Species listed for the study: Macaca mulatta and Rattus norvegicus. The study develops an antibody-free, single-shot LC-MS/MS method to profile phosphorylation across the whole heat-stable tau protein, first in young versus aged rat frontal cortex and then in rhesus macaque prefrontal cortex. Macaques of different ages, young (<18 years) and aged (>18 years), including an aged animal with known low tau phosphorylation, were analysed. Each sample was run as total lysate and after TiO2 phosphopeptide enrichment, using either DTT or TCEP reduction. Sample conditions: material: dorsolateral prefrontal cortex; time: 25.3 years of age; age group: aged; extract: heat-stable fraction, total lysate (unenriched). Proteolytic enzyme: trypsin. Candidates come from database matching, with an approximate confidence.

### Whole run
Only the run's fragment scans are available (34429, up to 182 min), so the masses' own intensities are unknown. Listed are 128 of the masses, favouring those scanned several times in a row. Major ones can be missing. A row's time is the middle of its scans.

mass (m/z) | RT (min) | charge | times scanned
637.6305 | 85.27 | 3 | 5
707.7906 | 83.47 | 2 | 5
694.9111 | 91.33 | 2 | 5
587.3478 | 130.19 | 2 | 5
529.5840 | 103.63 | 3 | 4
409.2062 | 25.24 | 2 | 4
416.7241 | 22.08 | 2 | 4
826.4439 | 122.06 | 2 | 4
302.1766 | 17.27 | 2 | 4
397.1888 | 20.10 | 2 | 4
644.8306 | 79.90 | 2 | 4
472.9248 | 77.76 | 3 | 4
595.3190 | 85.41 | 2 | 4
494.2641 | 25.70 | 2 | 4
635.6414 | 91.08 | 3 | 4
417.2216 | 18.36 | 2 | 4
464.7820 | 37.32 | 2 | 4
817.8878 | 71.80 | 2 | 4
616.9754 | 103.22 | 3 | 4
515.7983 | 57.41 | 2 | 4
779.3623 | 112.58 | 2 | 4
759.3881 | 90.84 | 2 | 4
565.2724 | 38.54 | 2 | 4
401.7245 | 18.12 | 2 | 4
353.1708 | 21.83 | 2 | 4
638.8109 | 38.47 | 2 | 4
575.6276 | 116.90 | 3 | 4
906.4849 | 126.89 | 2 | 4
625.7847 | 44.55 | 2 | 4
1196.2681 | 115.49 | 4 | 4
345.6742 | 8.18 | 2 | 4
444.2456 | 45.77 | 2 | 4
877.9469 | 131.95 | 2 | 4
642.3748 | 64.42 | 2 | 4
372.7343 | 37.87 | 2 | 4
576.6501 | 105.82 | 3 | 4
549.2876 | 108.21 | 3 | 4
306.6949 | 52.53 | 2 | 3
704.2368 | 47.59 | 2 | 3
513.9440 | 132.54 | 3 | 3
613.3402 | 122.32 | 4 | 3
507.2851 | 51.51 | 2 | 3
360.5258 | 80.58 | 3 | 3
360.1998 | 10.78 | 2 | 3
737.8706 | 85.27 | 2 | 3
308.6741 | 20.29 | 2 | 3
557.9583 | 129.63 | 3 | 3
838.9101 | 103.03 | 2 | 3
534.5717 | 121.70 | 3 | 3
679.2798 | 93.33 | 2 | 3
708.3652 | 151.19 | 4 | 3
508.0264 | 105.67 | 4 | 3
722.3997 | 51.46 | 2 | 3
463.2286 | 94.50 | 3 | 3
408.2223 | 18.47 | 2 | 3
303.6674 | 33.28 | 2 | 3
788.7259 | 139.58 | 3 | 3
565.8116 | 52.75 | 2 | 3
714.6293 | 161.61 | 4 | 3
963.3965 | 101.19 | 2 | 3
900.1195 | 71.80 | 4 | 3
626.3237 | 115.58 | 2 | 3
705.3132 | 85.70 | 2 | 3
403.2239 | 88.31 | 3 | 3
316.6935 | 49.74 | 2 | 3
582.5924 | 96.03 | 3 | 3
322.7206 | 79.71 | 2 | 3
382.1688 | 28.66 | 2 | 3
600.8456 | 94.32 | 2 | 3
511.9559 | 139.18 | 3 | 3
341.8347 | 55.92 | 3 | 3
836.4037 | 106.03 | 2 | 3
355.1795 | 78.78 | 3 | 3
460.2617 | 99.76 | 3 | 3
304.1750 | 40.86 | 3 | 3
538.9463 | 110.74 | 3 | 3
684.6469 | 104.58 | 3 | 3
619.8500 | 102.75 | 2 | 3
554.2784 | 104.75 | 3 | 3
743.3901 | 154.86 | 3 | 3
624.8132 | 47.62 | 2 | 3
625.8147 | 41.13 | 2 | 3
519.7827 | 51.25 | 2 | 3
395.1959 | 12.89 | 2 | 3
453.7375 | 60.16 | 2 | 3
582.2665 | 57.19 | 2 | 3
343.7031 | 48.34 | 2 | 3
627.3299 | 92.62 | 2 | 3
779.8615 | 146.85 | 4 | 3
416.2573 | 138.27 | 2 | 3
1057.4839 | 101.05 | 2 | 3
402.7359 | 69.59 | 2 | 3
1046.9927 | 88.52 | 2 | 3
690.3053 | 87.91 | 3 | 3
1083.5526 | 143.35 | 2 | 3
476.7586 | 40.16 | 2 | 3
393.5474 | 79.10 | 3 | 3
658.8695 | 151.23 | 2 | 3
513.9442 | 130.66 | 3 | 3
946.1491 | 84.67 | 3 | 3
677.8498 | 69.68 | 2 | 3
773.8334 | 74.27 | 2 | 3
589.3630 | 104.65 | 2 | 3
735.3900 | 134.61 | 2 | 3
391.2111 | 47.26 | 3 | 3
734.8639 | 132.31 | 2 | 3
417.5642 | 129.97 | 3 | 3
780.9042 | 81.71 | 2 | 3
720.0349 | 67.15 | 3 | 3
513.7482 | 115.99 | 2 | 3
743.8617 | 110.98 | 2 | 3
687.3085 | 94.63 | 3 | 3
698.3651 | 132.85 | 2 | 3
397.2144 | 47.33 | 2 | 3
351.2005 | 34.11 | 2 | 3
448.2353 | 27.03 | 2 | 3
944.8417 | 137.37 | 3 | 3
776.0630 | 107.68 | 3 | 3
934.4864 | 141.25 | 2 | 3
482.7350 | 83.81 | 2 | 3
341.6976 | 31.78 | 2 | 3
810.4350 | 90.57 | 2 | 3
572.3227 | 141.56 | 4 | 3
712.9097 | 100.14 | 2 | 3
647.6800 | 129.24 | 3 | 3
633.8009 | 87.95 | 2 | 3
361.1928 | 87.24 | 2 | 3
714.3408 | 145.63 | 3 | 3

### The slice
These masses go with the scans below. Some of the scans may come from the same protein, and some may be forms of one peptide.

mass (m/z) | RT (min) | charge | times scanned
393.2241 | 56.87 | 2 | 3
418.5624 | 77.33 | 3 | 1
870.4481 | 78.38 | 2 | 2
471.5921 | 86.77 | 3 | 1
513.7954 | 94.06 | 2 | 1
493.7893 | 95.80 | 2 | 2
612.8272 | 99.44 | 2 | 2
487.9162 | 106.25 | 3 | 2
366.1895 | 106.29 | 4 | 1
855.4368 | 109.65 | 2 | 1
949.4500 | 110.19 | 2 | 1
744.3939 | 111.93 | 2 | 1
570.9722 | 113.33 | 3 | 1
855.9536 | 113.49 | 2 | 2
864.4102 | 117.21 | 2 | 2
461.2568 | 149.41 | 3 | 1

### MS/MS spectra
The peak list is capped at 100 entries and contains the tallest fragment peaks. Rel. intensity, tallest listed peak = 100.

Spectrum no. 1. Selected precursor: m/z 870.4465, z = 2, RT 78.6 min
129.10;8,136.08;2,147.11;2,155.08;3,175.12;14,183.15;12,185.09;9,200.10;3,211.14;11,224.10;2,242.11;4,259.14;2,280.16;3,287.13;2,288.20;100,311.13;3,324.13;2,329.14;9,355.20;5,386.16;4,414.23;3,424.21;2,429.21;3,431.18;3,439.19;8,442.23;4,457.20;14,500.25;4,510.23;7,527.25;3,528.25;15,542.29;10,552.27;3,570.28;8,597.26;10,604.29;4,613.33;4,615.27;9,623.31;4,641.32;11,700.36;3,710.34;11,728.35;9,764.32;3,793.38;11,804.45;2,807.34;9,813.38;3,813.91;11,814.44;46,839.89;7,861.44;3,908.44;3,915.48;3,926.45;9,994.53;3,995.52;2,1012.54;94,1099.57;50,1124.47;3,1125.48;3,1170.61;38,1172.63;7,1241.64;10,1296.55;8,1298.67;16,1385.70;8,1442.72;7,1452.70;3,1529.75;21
Interpretation: LPSGSGAASPTPGSAVDIR, probability 0.99
Protein: AHNAK nucleoprotein (AHNAK, F6S2X3)
Annotated peaks:
y1: 175.12
y2: 288.20
y8: 814.44
y9: 915.48
y10: 1012.54
y11: 1099.57
y12: 1170.61
y13: 1241.64
y14: 1298.67
y15: 1385.70
y16: 1442.72
y17: 1529.75
y18^2+: 813.91
b2: 211.14
b4: 355.20
b5: 442.23
b7: 570.28
b8: 641.32
b9: 728.35
b11: 926.45
y7-NH3: 700.36
y10-H2O: 994.53
y10-NH3: 995.52
b3-H2O: 280.16
b5-H2O: 424.21
b8-H2O: 623.31
b9-H2O: 710.34
b11-H2O: 908.44
a2: 183.15
a5: 414.23
a7: 542.29
a8: 613.33
parent-H2O^2+: 861.44
int. PG: 155.08
int. PS: 185.09
int. GAA: 200.10
int. PSG-H2O: 224.10
int. PSG: 242.11
int. SGAA: 287.13
int. PSGS: 329.14
int. PSGSGA: 457.20
int. PGSAVD: 527.25

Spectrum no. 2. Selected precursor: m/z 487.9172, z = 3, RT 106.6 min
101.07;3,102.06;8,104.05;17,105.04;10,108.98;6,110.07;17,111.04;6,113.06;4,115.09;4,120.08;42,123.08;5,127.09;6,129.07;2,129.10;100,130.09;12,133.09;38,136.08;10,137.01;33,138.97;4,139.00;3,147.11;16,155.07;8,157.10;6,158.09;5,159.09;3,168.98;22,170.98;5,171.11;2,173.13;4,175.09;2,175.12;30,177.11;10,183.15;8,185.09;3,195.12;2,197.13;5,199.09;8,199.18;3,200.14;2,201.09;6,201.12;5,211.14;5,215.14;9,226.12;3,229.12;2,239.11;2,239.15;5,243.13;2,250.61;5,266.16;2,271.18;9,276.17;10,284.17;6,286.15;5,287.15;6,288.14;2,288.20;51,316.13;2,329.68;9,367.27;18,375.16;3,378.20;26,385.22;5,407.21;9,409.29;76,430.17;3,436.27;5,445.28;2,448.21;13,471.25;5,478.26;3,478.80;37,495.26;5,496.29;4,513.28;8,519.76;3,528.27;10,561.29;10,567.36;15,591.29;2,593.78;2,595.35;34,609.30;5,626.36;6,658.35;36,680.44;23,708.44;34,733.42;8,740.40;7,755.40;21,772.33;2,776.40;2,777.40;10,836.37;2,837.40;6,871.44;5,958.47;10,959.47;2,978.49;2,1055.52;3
Interpretation: FKMPSMNIQTHK, probability 0.99
Protein: AHNAK nucleoprotein (AHNAK, F6S2X3)
Annotated peaks:
y1: 147.11
y2: 284.17
y3: 385.22
y4: 513.28
y5: 626.36
y6: 740.40
y7: 871.44
y8: 958.47
y9: 1055.52
y9^2+: 528.27
y10^2+: 593.78
b2: 276.17
b3: 407.21
b5: 591.29
b7: 836.37
y1-H2O: 129.10
y1-NH3: 130.09
y2-H2O: 266.16
y4-H2O: 495.26
y9-NH3^2+: 519.76
b5-H2O^2+: 287.15
imm(Q): 101.07
imm(M): 104.05
imm(H): 110.07
imm(F): 120.08
Probably co-isolated: ERPLVIPPIASDR, 3+, precursor 488.28. Ions: y1 175.12, b2 286.15, y4 448.21, b4 496.29, y5 561.29, b5 595.35, y6 658.35, b6 708.44, y7 755.40

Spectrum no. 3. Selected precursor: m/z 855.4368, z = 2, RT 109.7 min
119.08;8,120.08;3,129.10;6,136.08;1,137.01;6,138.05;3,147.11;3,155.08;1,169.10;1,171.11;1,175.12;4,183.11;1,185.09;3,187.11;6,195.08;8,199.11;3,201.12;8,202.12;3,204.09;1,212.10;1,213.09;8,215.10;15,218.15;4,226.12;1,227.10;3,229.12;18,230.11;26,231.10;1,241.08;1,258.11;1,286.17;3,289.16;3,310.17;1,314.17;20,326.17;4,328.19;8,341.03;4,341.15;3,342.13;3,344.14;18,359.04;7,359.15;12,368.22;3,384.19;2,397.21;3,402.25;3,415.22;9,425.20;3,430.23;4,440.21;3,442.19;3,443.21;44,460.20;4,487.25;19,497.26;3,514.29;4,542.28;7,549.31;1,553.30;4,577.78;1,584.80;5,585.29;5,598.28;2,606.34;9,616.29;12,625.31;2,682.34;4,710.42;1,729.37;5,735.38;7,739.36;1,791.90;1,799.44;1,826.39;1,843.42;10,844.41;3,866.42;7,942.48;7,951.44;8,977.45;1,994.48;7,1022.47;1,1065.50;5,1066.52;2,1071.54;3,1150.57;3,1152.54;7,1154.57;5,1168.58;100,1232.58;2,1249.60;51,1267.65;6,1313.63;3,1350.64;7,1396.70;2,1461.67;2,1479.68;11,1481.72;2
Interpretation: VDVEVPEVNIEGPDAK, probability 0.99
Protein: a variant or close relative of AHNAK nucleoprotein (AHNAK, F6S2X3)
Annotated peaks:
y1: 147.11
y2: 218.15
y4: 430.23
y5: 487.25
y6: 616.29
y7: 729.37
y8: 843.42
y9: 942.48
y10: 1071.54
y11: 1168.58
y11^2+: 584.80
y12: 1267.65
y13: 1396.70
b2: 215.10
b3: 314.17
b4: 443.21
b5: 542.28
y1-H2O: 129.10
y2-NH3: 201.12
y6-H2O: 598.28
y8-NH3: 826.39
y11-H2O: 1150.57
b4-H2O: 425.20
a2: 187.11
a3: 286.17
a4: 415.22
a5: 514.29
int. GP: 155.08
int. PD-CO: 185.09
int. PE-CO: 199.11
int. PD: 213.09
int. PE: 227.10
int. VE: 229.12
int. VEV-H2O: 310.17
int. EVP: 326.17
int. VEV: 328.19
int. GPDA: 341.15
int. DVE: 344.14
int. IEGP: 397.21
int. PEVN: 440.21
int. PEVNI: 553.30
int. PEVNIE: 682.34
y11^2+ isotope: 585.29
Probably co-isolated: TQETPSAQMEGFLNR, 2+, precursor 854.90. Ions: y1 175.12, b2 230.11, y2 289.16, b3 359.15, y3 402.25, b4 460.20, y4 549.31, y5 606.34, y6 735.38, y7 866.42, y8 994.48, y10 1152.54, y11 1249.60, y12 1350.64, y13 1479.68

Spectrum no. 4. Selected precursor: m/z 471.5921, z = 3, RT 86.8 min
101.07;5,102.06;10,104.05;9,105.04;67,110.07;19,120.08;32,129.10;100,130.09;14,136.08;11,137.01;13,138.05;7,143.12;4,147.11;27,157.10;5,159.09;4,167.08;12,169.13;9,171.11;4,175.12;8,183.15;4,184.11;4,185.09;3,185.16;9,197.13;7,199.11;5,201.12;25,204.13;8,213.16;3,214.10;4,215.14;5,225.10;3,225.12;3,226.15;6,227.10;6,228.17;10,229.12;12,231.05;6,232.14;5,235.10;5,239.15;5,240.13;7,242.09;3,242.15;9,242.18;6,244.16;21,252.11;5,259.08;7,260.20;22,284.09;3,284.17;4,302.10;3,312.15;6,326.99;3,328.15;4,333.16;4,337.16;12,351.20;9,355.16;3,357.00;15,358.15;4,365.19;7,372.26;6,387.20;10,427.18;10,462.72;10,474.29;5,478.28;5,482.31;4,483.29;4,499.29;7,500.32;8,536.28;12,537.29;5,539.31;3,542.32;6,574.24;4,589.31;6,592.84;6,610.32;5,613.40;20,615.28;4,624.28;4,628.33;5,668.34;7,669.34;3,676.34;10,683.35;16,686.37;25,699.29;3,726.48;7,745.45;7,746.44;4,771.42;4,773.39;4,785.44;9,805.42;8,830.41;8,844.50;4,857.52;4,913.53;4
Interpretation: VEGDVKVPDVDIK, probability 0.99
Protein: AHNAK nucleoprotein (AHNAK, F6S2X3)
Annotated peaks:
y1: 147.11
y2: 260.20
y4: 474.29
y5: 589.31
y6: 686.37
y7: 785.44
y8: 913.53
y11^2+: 592.84
b2: 229.12
b6: 628.33
y1-H2O: 129.10
y1-NH3: 130.09
y2-H2O: 242.18
y6-NH3: 669.34
b6-H2O: 610.32
a2: 201.12
imm(E): 102.06
Probably co-isolated: VKTPEMIIQKPK, 3+, precursor 471.28. Ions: b2 228.17, y2 244.16, y3 372.26, y4 500.32, y5 613.40, y6 726.48, y7 857.52

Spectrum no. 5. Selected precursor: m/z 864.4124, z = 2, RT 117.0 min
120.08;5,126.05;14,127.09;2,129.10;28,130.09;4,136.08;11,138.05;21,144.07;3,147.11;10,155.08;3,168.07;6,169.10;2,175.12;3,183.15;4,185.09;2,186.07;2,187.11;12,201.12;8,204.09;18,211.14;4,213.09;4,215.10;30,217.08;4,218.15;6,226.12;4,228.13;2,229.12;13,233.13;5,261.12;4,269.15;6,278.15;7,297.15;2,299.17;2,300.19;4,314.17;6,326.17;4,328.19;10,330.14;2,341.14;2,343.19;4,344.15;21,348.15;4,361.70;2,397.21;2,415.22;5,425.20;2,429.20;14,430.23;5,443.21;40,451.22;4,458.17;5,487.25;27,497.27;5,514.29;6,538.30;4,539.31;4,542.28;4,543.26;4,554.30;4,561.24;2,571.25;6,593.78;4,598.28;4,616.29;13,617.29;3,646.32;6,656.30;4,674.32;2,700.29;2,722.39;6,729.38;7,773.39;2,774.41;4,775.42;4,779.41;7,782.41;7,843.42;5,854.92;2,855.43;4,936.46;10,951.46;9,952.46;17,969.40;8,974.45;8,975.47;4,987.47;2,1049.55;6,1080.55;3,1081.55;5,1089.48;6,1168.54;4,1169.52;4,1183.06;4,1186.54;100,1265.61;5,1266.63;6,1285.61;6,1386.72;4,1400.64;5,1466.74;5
Interpretation: VDIDVPDMNIEGPDAK, probability 0.99
Protein: AHNAK nucleoprotein (AHNAK, F6S2X3)
Annotated peaks:
y1: 147.11
y2: 218.15
y4: 430.23
y5: 487.25
y6: 616.29
y7: 729.38
y8: 843.42
y9: 974.45
y10: 1089.48
y11: 1186.54
y11^2+: 593.78
y12: 1285.61
y13: 1400.64
b2: 215.10
b3: 328.19
b4: 443.21
b5: 542.28
y1-H2O: 129.10
y1-NH3: 130.09
y2-NH3: 201.12
y6-H2O: 598.28
b4-H2O: 425.20
a2: 187.11
a3: 300.19
a4: 415.22
a5: 514.29
int. GP-CO: 127.09
int. GP: 155.08
int. PD-CO: 185.09
int. PD: 213.09
int. NI: 228.13
int. DI: 229.12
int. GPDA: 341.14
int. DID: 344.15
int. IEGP: 397.21
int. PDMN: 458.17
int. PDMNI: 571.25
int. PDMNIE: 700.29
Probably co-isolated: YPSLGQKPGGSDFLMK, 2+, precursor 862.94. Ions: b2 261.12, y2 278.15, b3 348.15, y4 538.30, b6 646.32, b7 774.41, y9 951.46

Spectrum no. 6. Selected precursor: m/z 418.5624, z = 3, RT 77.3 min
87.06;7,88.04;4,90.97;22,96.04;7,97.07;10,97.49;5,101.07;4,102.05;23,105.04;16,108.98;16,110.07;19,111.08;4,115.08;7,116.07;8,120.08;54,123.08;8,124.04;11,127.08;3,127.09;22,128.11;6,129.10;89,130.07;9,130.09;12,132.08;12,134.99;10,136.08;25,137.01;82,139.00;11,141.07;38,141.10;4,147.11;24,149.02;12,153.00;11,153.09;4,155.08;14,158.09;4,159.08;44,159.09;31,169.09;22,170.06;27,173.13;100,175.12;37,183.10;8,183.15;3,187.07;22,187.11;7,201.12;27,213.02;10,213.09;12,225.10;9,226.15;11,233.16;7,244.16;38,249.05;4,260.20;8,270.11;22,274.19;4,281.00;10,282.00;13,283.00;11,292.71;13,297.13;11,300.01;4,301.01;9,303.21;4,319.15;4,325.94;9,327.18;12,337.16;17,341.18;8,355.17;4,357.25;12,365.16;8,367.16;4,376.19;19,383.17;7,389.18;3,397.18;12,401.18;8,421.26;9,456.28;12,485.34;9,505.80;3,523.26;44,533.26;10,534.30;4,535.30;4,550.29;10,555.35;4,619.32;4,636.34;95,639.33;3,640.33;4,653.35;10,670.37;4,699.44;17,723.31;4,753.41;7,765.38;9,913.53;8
Interpretation: GEGPDVDVKLPK, probability 0.90
Protein: AHNAK nucleoprotein (AHNAK, F6S2X3)
Annotated peaks:
y1: 147.11
y2: 244.16
y3: 357.25
y4: 485.34
y5^2+: 292.71
y6: 699.44
y8: 913.53
y9^2+: 505.80
y10^2+: 534.30
b2: 187.07
y1-H2O: 129.10
y1-NH3: 130.09
y2-H2O: 226.15
a2: 159.08
imm(D): 88.04
imm(E): 102.05

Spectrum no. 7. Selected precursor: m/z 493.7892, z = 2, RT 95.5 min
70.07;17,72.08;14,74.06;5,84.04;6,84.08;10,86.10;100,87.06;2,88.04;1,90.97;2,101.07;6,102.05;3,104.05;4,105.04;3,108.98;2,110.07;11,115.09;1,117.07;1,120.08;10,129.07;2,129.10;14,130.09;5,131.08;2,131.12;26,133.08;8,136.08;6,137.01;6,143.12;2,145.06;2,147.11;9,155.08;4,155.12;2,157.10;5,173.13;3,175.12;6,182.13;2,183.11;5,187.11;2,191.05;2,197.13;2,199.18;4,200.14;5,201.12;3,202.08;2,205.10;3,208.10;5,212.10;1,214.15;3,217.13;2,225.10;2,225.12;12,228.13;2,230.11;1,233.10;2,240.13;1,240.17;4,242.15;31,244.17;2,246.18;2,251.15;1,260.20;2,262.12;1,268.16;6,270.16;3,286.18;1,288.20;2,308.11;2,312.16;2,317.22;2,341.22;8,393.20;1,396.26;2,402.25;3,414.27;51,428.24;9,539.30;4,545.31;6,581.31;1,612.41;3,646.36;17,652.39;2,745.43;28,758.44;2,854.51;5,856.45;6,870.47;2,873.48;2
Interpretation: LQVTMPGIK, probability 0.99
Protein: AHNAK nucleoprotein (AHNAK, F6S2X3)
Annotated peaks:
y1: 147.11
y2: 260.20
y3: 317.22
y4: 414.27
y5: 545.31
y6: 646.36
y7: 745.43
y8: 873.48
b2: 242.15
b3: 341.22
y1-H2O: 129.10
y1-NH3: 130.09
y4-H2O: 396.26
y8-NH3: 856.45
y8-H2O^2+: 428.24
b2-NH3: 225.12
a2: 214.15
int. PG: 155.08
int. VT-CO: 173.13
int. VT-H2O: 183.11
int. QV-CO: 200.14
int. VT: 201.12
int. TM-CO: 205.10
int. QV: 228.13
int. TM: 233.10
int. PGI: 268.16
imm(P): 70.07
imm(V): 72.08
imm(T): 74.06
imm(Q-NH3): 84.04
imm(K-NH3): 84.08
imm(L/I): 86.10
imm(Q): 101.07
imm(M): 104.05

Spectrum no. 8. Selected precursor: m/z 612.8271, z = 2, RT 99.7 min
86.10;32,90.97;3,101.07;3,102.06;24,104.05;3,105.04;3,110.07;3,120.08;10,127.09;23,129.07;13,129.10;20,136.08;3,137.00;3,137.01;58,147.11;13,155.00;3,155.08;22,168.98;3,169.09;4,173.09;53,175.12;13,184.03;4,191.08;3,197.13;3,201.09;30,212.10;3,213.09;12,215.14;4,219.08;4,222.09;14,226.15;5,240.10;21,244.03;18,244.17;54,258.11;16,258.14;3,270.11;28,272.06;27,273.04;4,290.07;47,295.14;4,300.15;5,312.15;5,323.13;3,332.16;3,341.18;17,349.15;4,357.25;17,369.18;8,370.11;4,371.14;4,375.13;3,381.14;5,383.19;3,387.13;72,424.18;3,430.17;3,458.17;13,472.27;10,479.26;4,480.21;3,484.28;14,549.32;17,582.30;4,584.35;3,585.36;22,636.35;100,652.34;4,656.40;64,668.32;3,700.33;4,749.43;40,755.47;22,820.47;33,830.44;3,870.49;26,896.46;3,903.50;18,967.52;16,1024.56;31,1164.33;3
Interpretation: AEGPDVALDLPK, probability 0.99
Protein: AHNAK nucleoprotein (AHNAK, F6S2X3)
Annotated peaks:
y1: 147.11
y2: 244.17
y3: 357.25
y4: 472.27
y5: 585.36
y6: 656.40
y7: 755.47
y8: 870.49
y9^2+: 484.28
y10: 1024.56
b2: 201.09
b3: 258.11
y1-H2O: 129.10
y2-H2O: 226.15
b3-H2O: 240.10
a2: 173.09
int. GPD: 270.11
int. ALD: 300.15
int. PDV: 312.15
int. GPDV: 369.18
int. PDVA: 383.19
imm(L/I): 86.10
imm(E): 102.06

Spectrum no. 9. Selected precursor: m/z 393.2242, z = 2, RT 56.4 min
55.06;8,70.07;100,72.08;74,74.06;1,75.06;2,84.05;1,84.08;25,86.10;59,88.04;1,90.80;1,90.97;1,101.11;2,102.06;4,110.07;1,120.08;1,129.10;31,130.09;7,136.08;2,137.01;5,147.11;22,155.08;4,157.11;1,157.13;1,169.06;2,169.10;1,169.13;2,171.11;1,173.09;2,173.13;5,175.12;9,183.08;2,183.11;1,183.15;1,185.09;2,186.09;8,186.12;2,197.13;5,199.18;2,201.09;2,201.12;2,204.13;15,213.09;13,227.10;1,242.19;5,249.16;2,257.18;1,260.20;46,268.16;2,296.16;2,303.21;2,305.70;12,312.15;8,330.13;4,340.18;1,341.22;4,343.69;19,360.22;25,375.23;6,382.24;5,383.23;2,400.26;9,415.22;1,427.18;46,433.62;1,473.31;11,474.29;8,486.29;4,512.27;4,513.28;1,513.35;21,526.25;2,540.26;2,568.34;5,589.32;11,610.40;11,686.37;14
Relative to scan 4, the neutral mass is about 627.32 Da lighter. Shared peaks include that scan's y1, y2, y4, y5 and y6.
Interpretation: VPDVDIK, probability 0.99
Protein: AHNAK nucleoprotein (AHNAK, F6S2X3)
Annotated peaks:
y1: 147.11
y2: 260.20
y3: 375.23
y4: 474.29
y5: 589.32
y6: 686.37
y6^2+: 343.69
b2: 197.13
b3: 312.15
b5: 526.25
y1-H2O: 129.10
y1-NH3: 130.09
y2-H2O: 242.19
a2: 169.13
int. PD-CO: 185.09
int. PD: 213.09
int. DVD: 330.13
int. PDVD: 427.18
int. PDVDI: 540.26
imm(P): 70.07
imm(V): 72.08
imm(K-NH3): 84.08
imm(L/I): 86.10
imm(D): 88.04
imm(K): 101.11

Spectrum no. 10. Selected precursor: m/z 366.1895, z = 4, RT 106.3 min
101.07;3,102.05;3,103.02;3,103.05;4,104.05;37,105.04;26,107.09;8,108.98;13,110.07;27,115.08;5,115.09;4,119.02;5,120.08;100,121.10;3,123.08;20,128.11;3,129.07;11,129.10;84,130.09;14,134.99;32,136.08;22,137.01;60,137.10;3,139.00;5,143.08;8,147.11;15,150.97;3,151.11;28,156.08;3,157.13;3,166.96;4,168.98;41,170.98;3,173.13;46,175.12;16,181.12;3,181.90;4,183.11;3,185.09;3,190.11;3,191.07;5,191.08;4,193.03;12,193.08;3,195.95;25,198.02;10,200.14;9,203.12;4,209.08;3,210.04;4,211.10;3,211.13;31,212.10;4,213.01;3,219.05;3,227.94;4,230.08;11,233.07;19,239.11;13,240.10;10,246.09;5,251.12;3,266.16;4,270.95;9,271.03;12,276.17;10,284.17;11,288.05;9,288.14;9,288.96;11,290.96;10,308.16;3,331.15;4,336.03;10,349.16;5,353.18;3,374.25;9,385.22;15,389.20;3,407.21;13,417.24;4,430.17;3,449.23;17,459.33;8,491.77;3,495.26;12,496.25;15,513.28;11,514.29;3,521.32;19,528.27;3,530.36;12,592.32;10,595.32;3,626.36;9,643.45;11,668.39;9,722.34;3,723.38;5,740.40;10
The same neutral mass as scan 2, at another charge and at about the same time. Shared peaks include scan 2's b3, y1, y2, y3, y4, y5, y6 and y9^2+.
Interpretation: FKMPSMNIQTHK, probability 0.99
Protein: AHNAK nucleoprotein (AHNAK, F6S2X3)
Annotated peaks:
y1: 147.11
y2: 284.17
y3: 385.22
y4: 513.28
y5: 626.36
y6: 740.40
y9^2+: 528.27
b2: 276.17
b3: 407.21
b6: 722.34
y1-H2O: 129.10
y1-NH3: 130.09
y2-H2O: 266.16
y4-H2O: 495.26
y4-NH3: 496.25
y6-NH3: 723.38
b3-H2O: 389.20
int. PSMN: 430.17
imm(Q): 101.07
imm(M): 104.05
imm(H): 110.07
imm(F): 120.08

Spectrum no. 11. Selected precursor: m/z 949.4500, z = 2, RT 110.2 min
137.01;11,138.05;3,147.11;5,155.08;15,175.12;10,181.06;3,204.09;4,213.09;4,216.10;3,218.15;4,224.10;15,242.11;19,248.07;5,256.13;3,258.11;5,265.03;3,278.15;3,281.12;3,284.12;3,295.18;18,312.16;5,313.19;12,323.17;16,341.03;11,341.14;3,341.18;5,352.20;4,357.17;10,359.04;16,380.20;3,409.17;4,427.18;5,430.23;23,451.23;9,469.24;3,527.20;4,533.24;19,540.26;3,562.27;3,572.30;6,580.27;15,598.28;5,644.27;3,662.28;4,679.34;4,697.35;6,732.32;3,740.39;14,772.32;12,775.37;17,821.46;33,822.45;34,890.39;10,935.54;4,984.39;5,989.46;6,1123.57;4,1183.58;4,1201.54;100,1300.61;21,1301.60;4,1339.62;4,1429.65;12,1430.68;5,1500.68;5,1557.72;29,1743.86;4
Interpretation: GPSVGAEVPDVDLECPDAK, probability 0.99
Protein: AHNAK nucleoprotein (AHNAK, F6S2X3)
Annotated peaks:
y1: 147.11
y2: 218.15
y4: 430.23
y5: 533.24
y6: 662.28
y7: 775.37
y8: 890.39
y9: 989.46
y11: 1201.54
y12: 1300.61
y13: 1429.65
y14: 1500.68
y15: 1557.72
b2: 155.08
b3: 242.11
b4: 341.18
b6: 469.24
b7: 598.28
b8: 697.35
y6-H2O: 644.27
b3-H2O: 224.10
b4-H2O: 323.17
b5-H2O: 380.20
b6-H2O: 451.23
b7-H2O: 580.27
b8-H2O: 679.34
a4: 313.19
int. PD: 213.09
int. GAE: 258.11
int. PDA: 284.12
int. VPD: 312.16
int. VGAE: 357.17
int. PDVD: 427.18
int. PDVDL: 540.26

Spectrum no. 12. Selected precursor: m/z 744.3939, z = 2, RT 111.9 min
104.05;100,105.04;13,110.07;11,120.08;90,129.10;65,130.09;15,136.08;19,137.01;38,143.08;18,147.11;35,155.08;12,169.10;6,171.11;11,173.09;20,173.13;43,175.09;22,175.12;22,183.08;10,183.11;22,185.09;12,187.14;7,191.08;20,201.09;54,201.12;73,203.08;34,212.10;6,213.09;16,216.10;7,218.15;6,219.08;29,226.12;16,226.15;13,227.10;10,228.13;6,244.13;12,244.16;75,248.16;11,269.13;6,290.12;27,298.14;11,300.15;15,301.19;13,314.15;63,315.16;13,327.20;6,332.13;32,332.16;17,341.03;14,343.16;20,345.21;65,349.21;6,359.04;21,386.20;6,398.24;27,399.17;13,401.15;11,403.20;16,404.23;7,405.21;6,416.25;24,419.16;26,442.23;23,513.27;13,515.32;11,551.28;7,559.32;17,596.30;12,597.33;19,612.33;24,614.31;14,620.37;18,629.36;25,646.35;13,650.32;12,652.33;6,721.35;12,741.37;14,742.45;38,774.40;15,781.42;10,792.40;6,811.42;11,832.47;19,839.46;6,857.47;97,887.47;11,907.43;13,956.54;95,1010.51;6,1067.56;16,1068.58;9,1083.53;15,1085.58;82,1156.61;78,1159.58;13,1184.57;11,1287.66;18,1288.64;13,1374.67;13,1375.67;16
Interpretation: ISMAEVDLNVATPK, probability 0.99
Protein: AHNAK nucleoprotein (AHNAK, F6S2X3)
Annotated peaks:
y1: 147.11
y2: 244.16
y3: 345.21
y4: 416.25
y5: 515.32
y6: 629.36
y7: 742.45
y8: 857.47
y9: 956.54
y10: 1085.58
y11: 1156.61
y12: 1287.66
b2: 201.12
b3: 332.16
b4: 403.20
y1-H2O: 129.10
y1-NH3: 130.09
y2-H2O: 226.15
y3-H2O: 327.20
y4-H2O: 398.24
y6-NH3: 612.33
y8-H2O: 839.46
y10-H2O: 1067.56
b2-H2O: 183.11
b3-H2O: 314.15
a2: 173.13
int. AT-H2O: 155.08
int. VA: 171.11
int. AT: 173.09
int. MA-CO: 175.09
int. AE-H2O: 183.08
int. SM-CO: 191.08
int. AE: 201.09
int. MA: 203.08
int. SM: 219.08
int. LN: 228.13
int. SMA: 290.12
int. AEV: 300.15
int. MAE: 332.13
int. DLN: 343.16
int. NVAT: 386.20
int. SMAE: 419.16
int. VDLN: 442.23
imm(M): 104.05

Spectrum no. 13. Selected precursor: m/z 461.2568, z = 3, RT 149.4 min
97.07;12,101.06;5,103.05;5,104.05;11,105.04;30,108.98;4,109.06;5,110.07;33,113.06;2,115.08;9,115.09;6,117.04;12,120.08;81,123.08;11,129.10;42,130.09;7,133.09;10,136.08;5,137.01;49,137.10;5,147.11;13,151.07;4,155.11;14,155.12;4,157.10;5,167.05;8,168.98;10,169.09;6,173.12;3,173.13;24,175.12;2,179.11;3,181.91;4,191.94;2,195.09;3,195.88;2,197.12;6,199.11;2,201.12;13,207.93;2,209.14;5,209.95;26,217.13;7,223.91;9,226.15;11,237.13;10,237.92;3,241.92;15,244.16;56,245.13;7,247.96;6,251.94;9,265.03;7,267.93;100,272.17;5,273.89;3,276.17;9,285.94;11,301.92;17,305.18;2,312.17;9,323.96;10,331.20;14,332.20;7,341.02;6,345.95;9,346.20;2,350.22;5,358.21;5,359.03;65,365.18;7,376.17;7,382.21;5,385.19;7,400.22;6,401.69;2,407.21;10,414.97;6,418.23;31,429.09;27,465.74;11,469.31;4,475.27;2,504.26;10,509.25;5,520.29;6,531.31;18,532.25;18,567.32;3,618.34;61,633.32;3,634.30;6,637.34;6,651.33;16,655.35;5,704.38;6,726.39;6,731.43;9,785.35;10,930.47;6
Interpretation: FKMPFLSISSPK, probability 0.99
Protein: AHNAK nucleoprotein (AHNAK, F6S2X3)
Annotated peaks:
y1: 147.11
y2: 244.16
y3: 331.20
y4: 418.23
y5: 531.31
y6: 618.34
y7: 731.43
b2: 276.17
b3: 407.21
b4: 504.26
b5: 651.33
y1-H2O: 129.10
y1-NH3: 130.09
y2-H2O: 226.15
y3-H2O^2+: 157.10
y4-H2O: 400.22
b5-H2O: 633.32
b5-NH3: 634.30
int. PFL: 358.21
int. MPF: 376.17
imm(M): 104.05
imm(F): 120.08

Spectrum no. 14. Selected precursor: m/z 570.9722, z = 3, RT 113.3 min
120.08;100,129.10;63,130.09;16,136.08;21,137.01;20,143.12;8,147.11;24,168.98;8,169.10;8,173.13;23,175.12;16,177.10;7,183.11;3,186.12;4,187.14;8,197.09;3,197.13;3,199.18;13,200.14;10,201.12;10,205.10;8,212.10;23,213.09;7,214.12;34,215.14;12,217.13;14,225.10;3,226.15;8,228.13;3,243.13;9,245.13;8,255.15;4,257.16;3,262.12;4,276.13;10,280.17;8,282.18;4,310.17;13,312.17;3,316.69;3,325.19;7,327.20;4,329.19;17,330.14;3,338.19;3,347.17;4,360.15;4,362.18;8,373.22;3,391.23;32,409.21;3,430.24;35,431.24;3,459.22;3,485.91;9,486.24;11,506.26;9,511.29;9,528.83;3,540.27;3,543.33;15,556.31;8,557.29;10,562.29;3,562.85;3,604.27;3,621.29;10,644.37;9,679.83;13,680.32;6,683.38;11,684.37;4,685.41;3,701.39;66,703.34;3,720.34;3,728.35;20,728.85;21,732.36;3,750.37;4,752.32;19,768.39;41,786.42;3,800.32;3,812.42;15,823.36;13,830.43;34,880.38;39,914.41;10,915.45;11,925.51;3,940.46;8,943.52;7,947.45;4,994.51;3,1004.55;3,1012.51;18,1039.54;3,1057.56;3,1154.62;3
Interpretation: VNIETPNLEGTLTGPR, probability 0.99
Protein: AHNAK nucleoprotein (AHNAK, F6S2X3)
Annotated peaks:
y1: 175.12
y3: 329.19
y4: 430.24
y5: 543.33
y6: 644.37
y7: 701.39
y8: 830.43
y9: 943.52
y10: 1057.56
y11: 1154.62
b2: 214.12
b3: 327.20
b5: 557.29
b7: 768.39
y2-NH3: 255.15
y3-NH3: 312.17
y7-H2O: 683.38
y7-NH3: 684.37
y8-H2O: 812.42
y9-H2O: 925.51
y10-H2O: 1039.54
b2-NH3: 197.09
b3-NH3: 310.17
b5-NH3: 540.27
b7-H2O: 750.37
a2: 186.12
int. PNL: 325.19
Probably co-isolated: GGFGAMDDPFK, 2+, precursor 571.25. Ions: y1 147.11, b3 262.12, y3 391.23, y4 506.26, y5 621.29, y7 823.36, y8 880.38

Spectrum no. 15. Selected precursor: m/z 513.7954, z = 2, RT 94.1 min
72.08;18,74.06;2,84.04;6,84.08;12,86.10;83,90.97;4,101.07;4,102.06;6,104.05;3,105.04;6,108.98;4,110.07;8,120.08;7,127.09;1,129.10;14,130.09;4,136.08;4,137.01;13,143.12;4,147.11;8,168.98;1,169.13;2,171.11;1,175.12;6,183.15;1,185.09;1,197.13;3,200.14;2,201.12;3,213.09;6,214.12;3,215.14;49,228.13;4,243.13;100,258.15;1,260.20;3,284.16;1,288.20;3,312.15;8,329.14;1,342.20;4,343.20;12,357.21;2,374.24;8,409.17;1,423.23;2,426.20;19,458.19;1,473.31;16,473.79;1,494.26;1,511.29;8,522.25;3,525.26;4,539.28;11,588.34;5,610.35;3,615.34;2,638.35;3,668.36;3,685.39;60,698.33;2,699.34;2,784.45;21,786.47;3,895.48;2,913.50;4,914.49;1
Interpretation: IEVPDVNIK, probability 0.99
Protein: AHNAK nucleoprotein (AHNAK, F6S2X3)
Annotated peaks:
y1: 147.11
y2: 260.20
y3: 374.24
y4: 473.31
y5: 588.34
y6: 685.39
y6^2+: 343.20
y7: 784.45
y8: 913.50
b2: 243.13
b3: 342.20
y1-H2O: 129.10
y1-NH3: 130.09
y3-NH3: 357.21
y6-NH3: 668.36
y8-H2O: 895.48
a2: 215.14
int. VP-CO: 169.13
int. PD-CO: 185.09
int. VP: 197.13
int. NI-CO: 200.14
int. PD: 213.09
int. VN: 214.12
int. NI: 228.13
int. VPD: 312.15
int. DVN: 329.14
int. PDVN: 426.20
int. PDVNI: 539.28
imm(V): 72.08
imm(E-H2O): 84.04
imm(K-NH3): 84.08
imm(L/I): 86.10
imm(E): 102.06

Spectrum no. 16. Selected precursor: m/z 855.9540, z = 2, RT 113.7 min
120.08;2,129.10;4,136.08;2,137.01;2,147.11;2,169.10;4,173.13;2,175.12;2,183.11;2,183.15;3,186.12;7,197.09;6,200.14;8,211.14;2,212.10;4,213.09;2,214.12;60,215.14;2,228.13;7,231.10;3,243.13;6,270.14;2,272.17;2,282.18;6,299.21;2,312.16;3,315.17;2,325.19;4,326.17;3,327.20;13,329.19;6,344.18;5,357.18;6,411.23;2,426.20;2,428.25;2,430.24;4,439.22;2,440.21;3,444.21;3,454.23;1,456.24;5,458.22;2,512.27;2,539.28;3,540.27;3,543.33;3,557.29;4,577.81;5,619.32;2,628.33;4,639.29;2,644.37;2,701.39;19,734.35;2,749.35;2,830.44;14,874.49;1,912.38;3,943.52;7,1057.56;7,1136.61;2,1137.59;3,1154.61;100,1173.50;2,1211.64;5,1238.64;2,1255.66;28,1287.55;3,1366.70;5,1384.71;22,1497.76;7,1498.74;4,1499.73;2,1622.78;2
The same neutral mass as scan 14, in a different charge state and at about the same time. Shared peaks include scan 14's y4, y5, y6, y7, y8, y9, y10 and y11.
Interpretation: VNIETPNLEGTLTGPR, probability 0.99
Protein: AHNAK nucleoprotein (AHNAK, F6S2X3)
Annotated peaks:
y1: 175.12
y2: 272.17
y3: 329.19
y4: 430.24
y5: 543.33
y6: 644.37
y7: 701.39
y8: 830.44
y9: 943.52
y10: 1057.56
y11: 1154.61
y11^2+: 577.81
y12: 1255.66
y12^2+: 628.33
y13: 1384.71
b2: 214.12
b3: 327.20
b4: 456.24
b5: 557.29
y11-H2O: 1136.61
y11-NH3: 1137.59
y12-NH3: 1238.64
y12-H2O^2+: 619.32
y13-H2O: 1366.70
b2-NH3: 197.09
b4-NH3: 439.22
b5-H2O: 539.28
b5-NH3: 540.27
a2: 186.12
a3: 299.21
a4: 428.25
int. NI-CO: 200.14
int. PN: 212.10
int. ET-H2O: 213.09
int. TL: 215.14
int. NI: 228.13
int. ET: 231.10
int. IE: 243.13
int. PNL: 325.19
int. IET-H2O: 326.17
int. IET: 344.18
int. NIE: 357.18
int. PNLE: 454.23
int. NIET: 458.22

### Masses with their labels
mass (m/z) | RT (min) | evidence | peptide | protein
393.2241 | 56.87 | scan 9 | VPDVDIK | AHNAK
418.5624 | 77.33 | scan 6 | GEGPDVDVKLPK | AHNAK
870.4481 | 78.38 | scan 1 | LPSGSGAASPTPGSAVDIR | AHNAK
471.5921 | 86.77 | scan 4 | VEGDVKVPDVDIK | AHNAK
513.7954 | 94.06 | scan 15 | IEVPDVNIK | AHNAK
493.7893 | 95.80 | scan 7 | LQVTMPGIK | AHNAK
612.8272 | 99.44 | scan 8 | AEGPDVALDLPK | AHNAK
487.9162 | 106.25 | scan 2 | FKMPSMNIQTHK | AHNAK
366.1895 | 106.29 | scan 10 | FKMPSMNIQTHK | AHNAK
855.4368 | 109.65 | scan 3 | VDVEVPEVNIEGPDAK | a variant or close relative of AHNAK
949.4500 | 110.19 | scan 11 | GPSVGAEVPDVDLECPDAK | AHNAK
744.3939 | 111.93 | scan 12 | ISMAEVDLNVATPK | AHNAK
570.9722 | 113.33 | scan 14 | VNIETPNLEGTLTGPR | AHNAK
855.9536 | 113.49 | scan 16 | VNIETPNLEGTLTGPR | AHNAK
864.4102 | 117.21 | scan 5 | VDIDVPDMNIEGPDAK | AHNAK
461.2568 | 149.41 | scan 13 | FKMPFLSISSPK | AHNAK

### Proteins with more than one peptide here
- Scans 1, 2, 3, 4, 5, 6, 7, 8, 9, 10, 11, 12, 13, 14, 15 and 16: 14 peptides of AHNAK nucleoprotein (AHNAK, F6S2X3) or of its close relatives.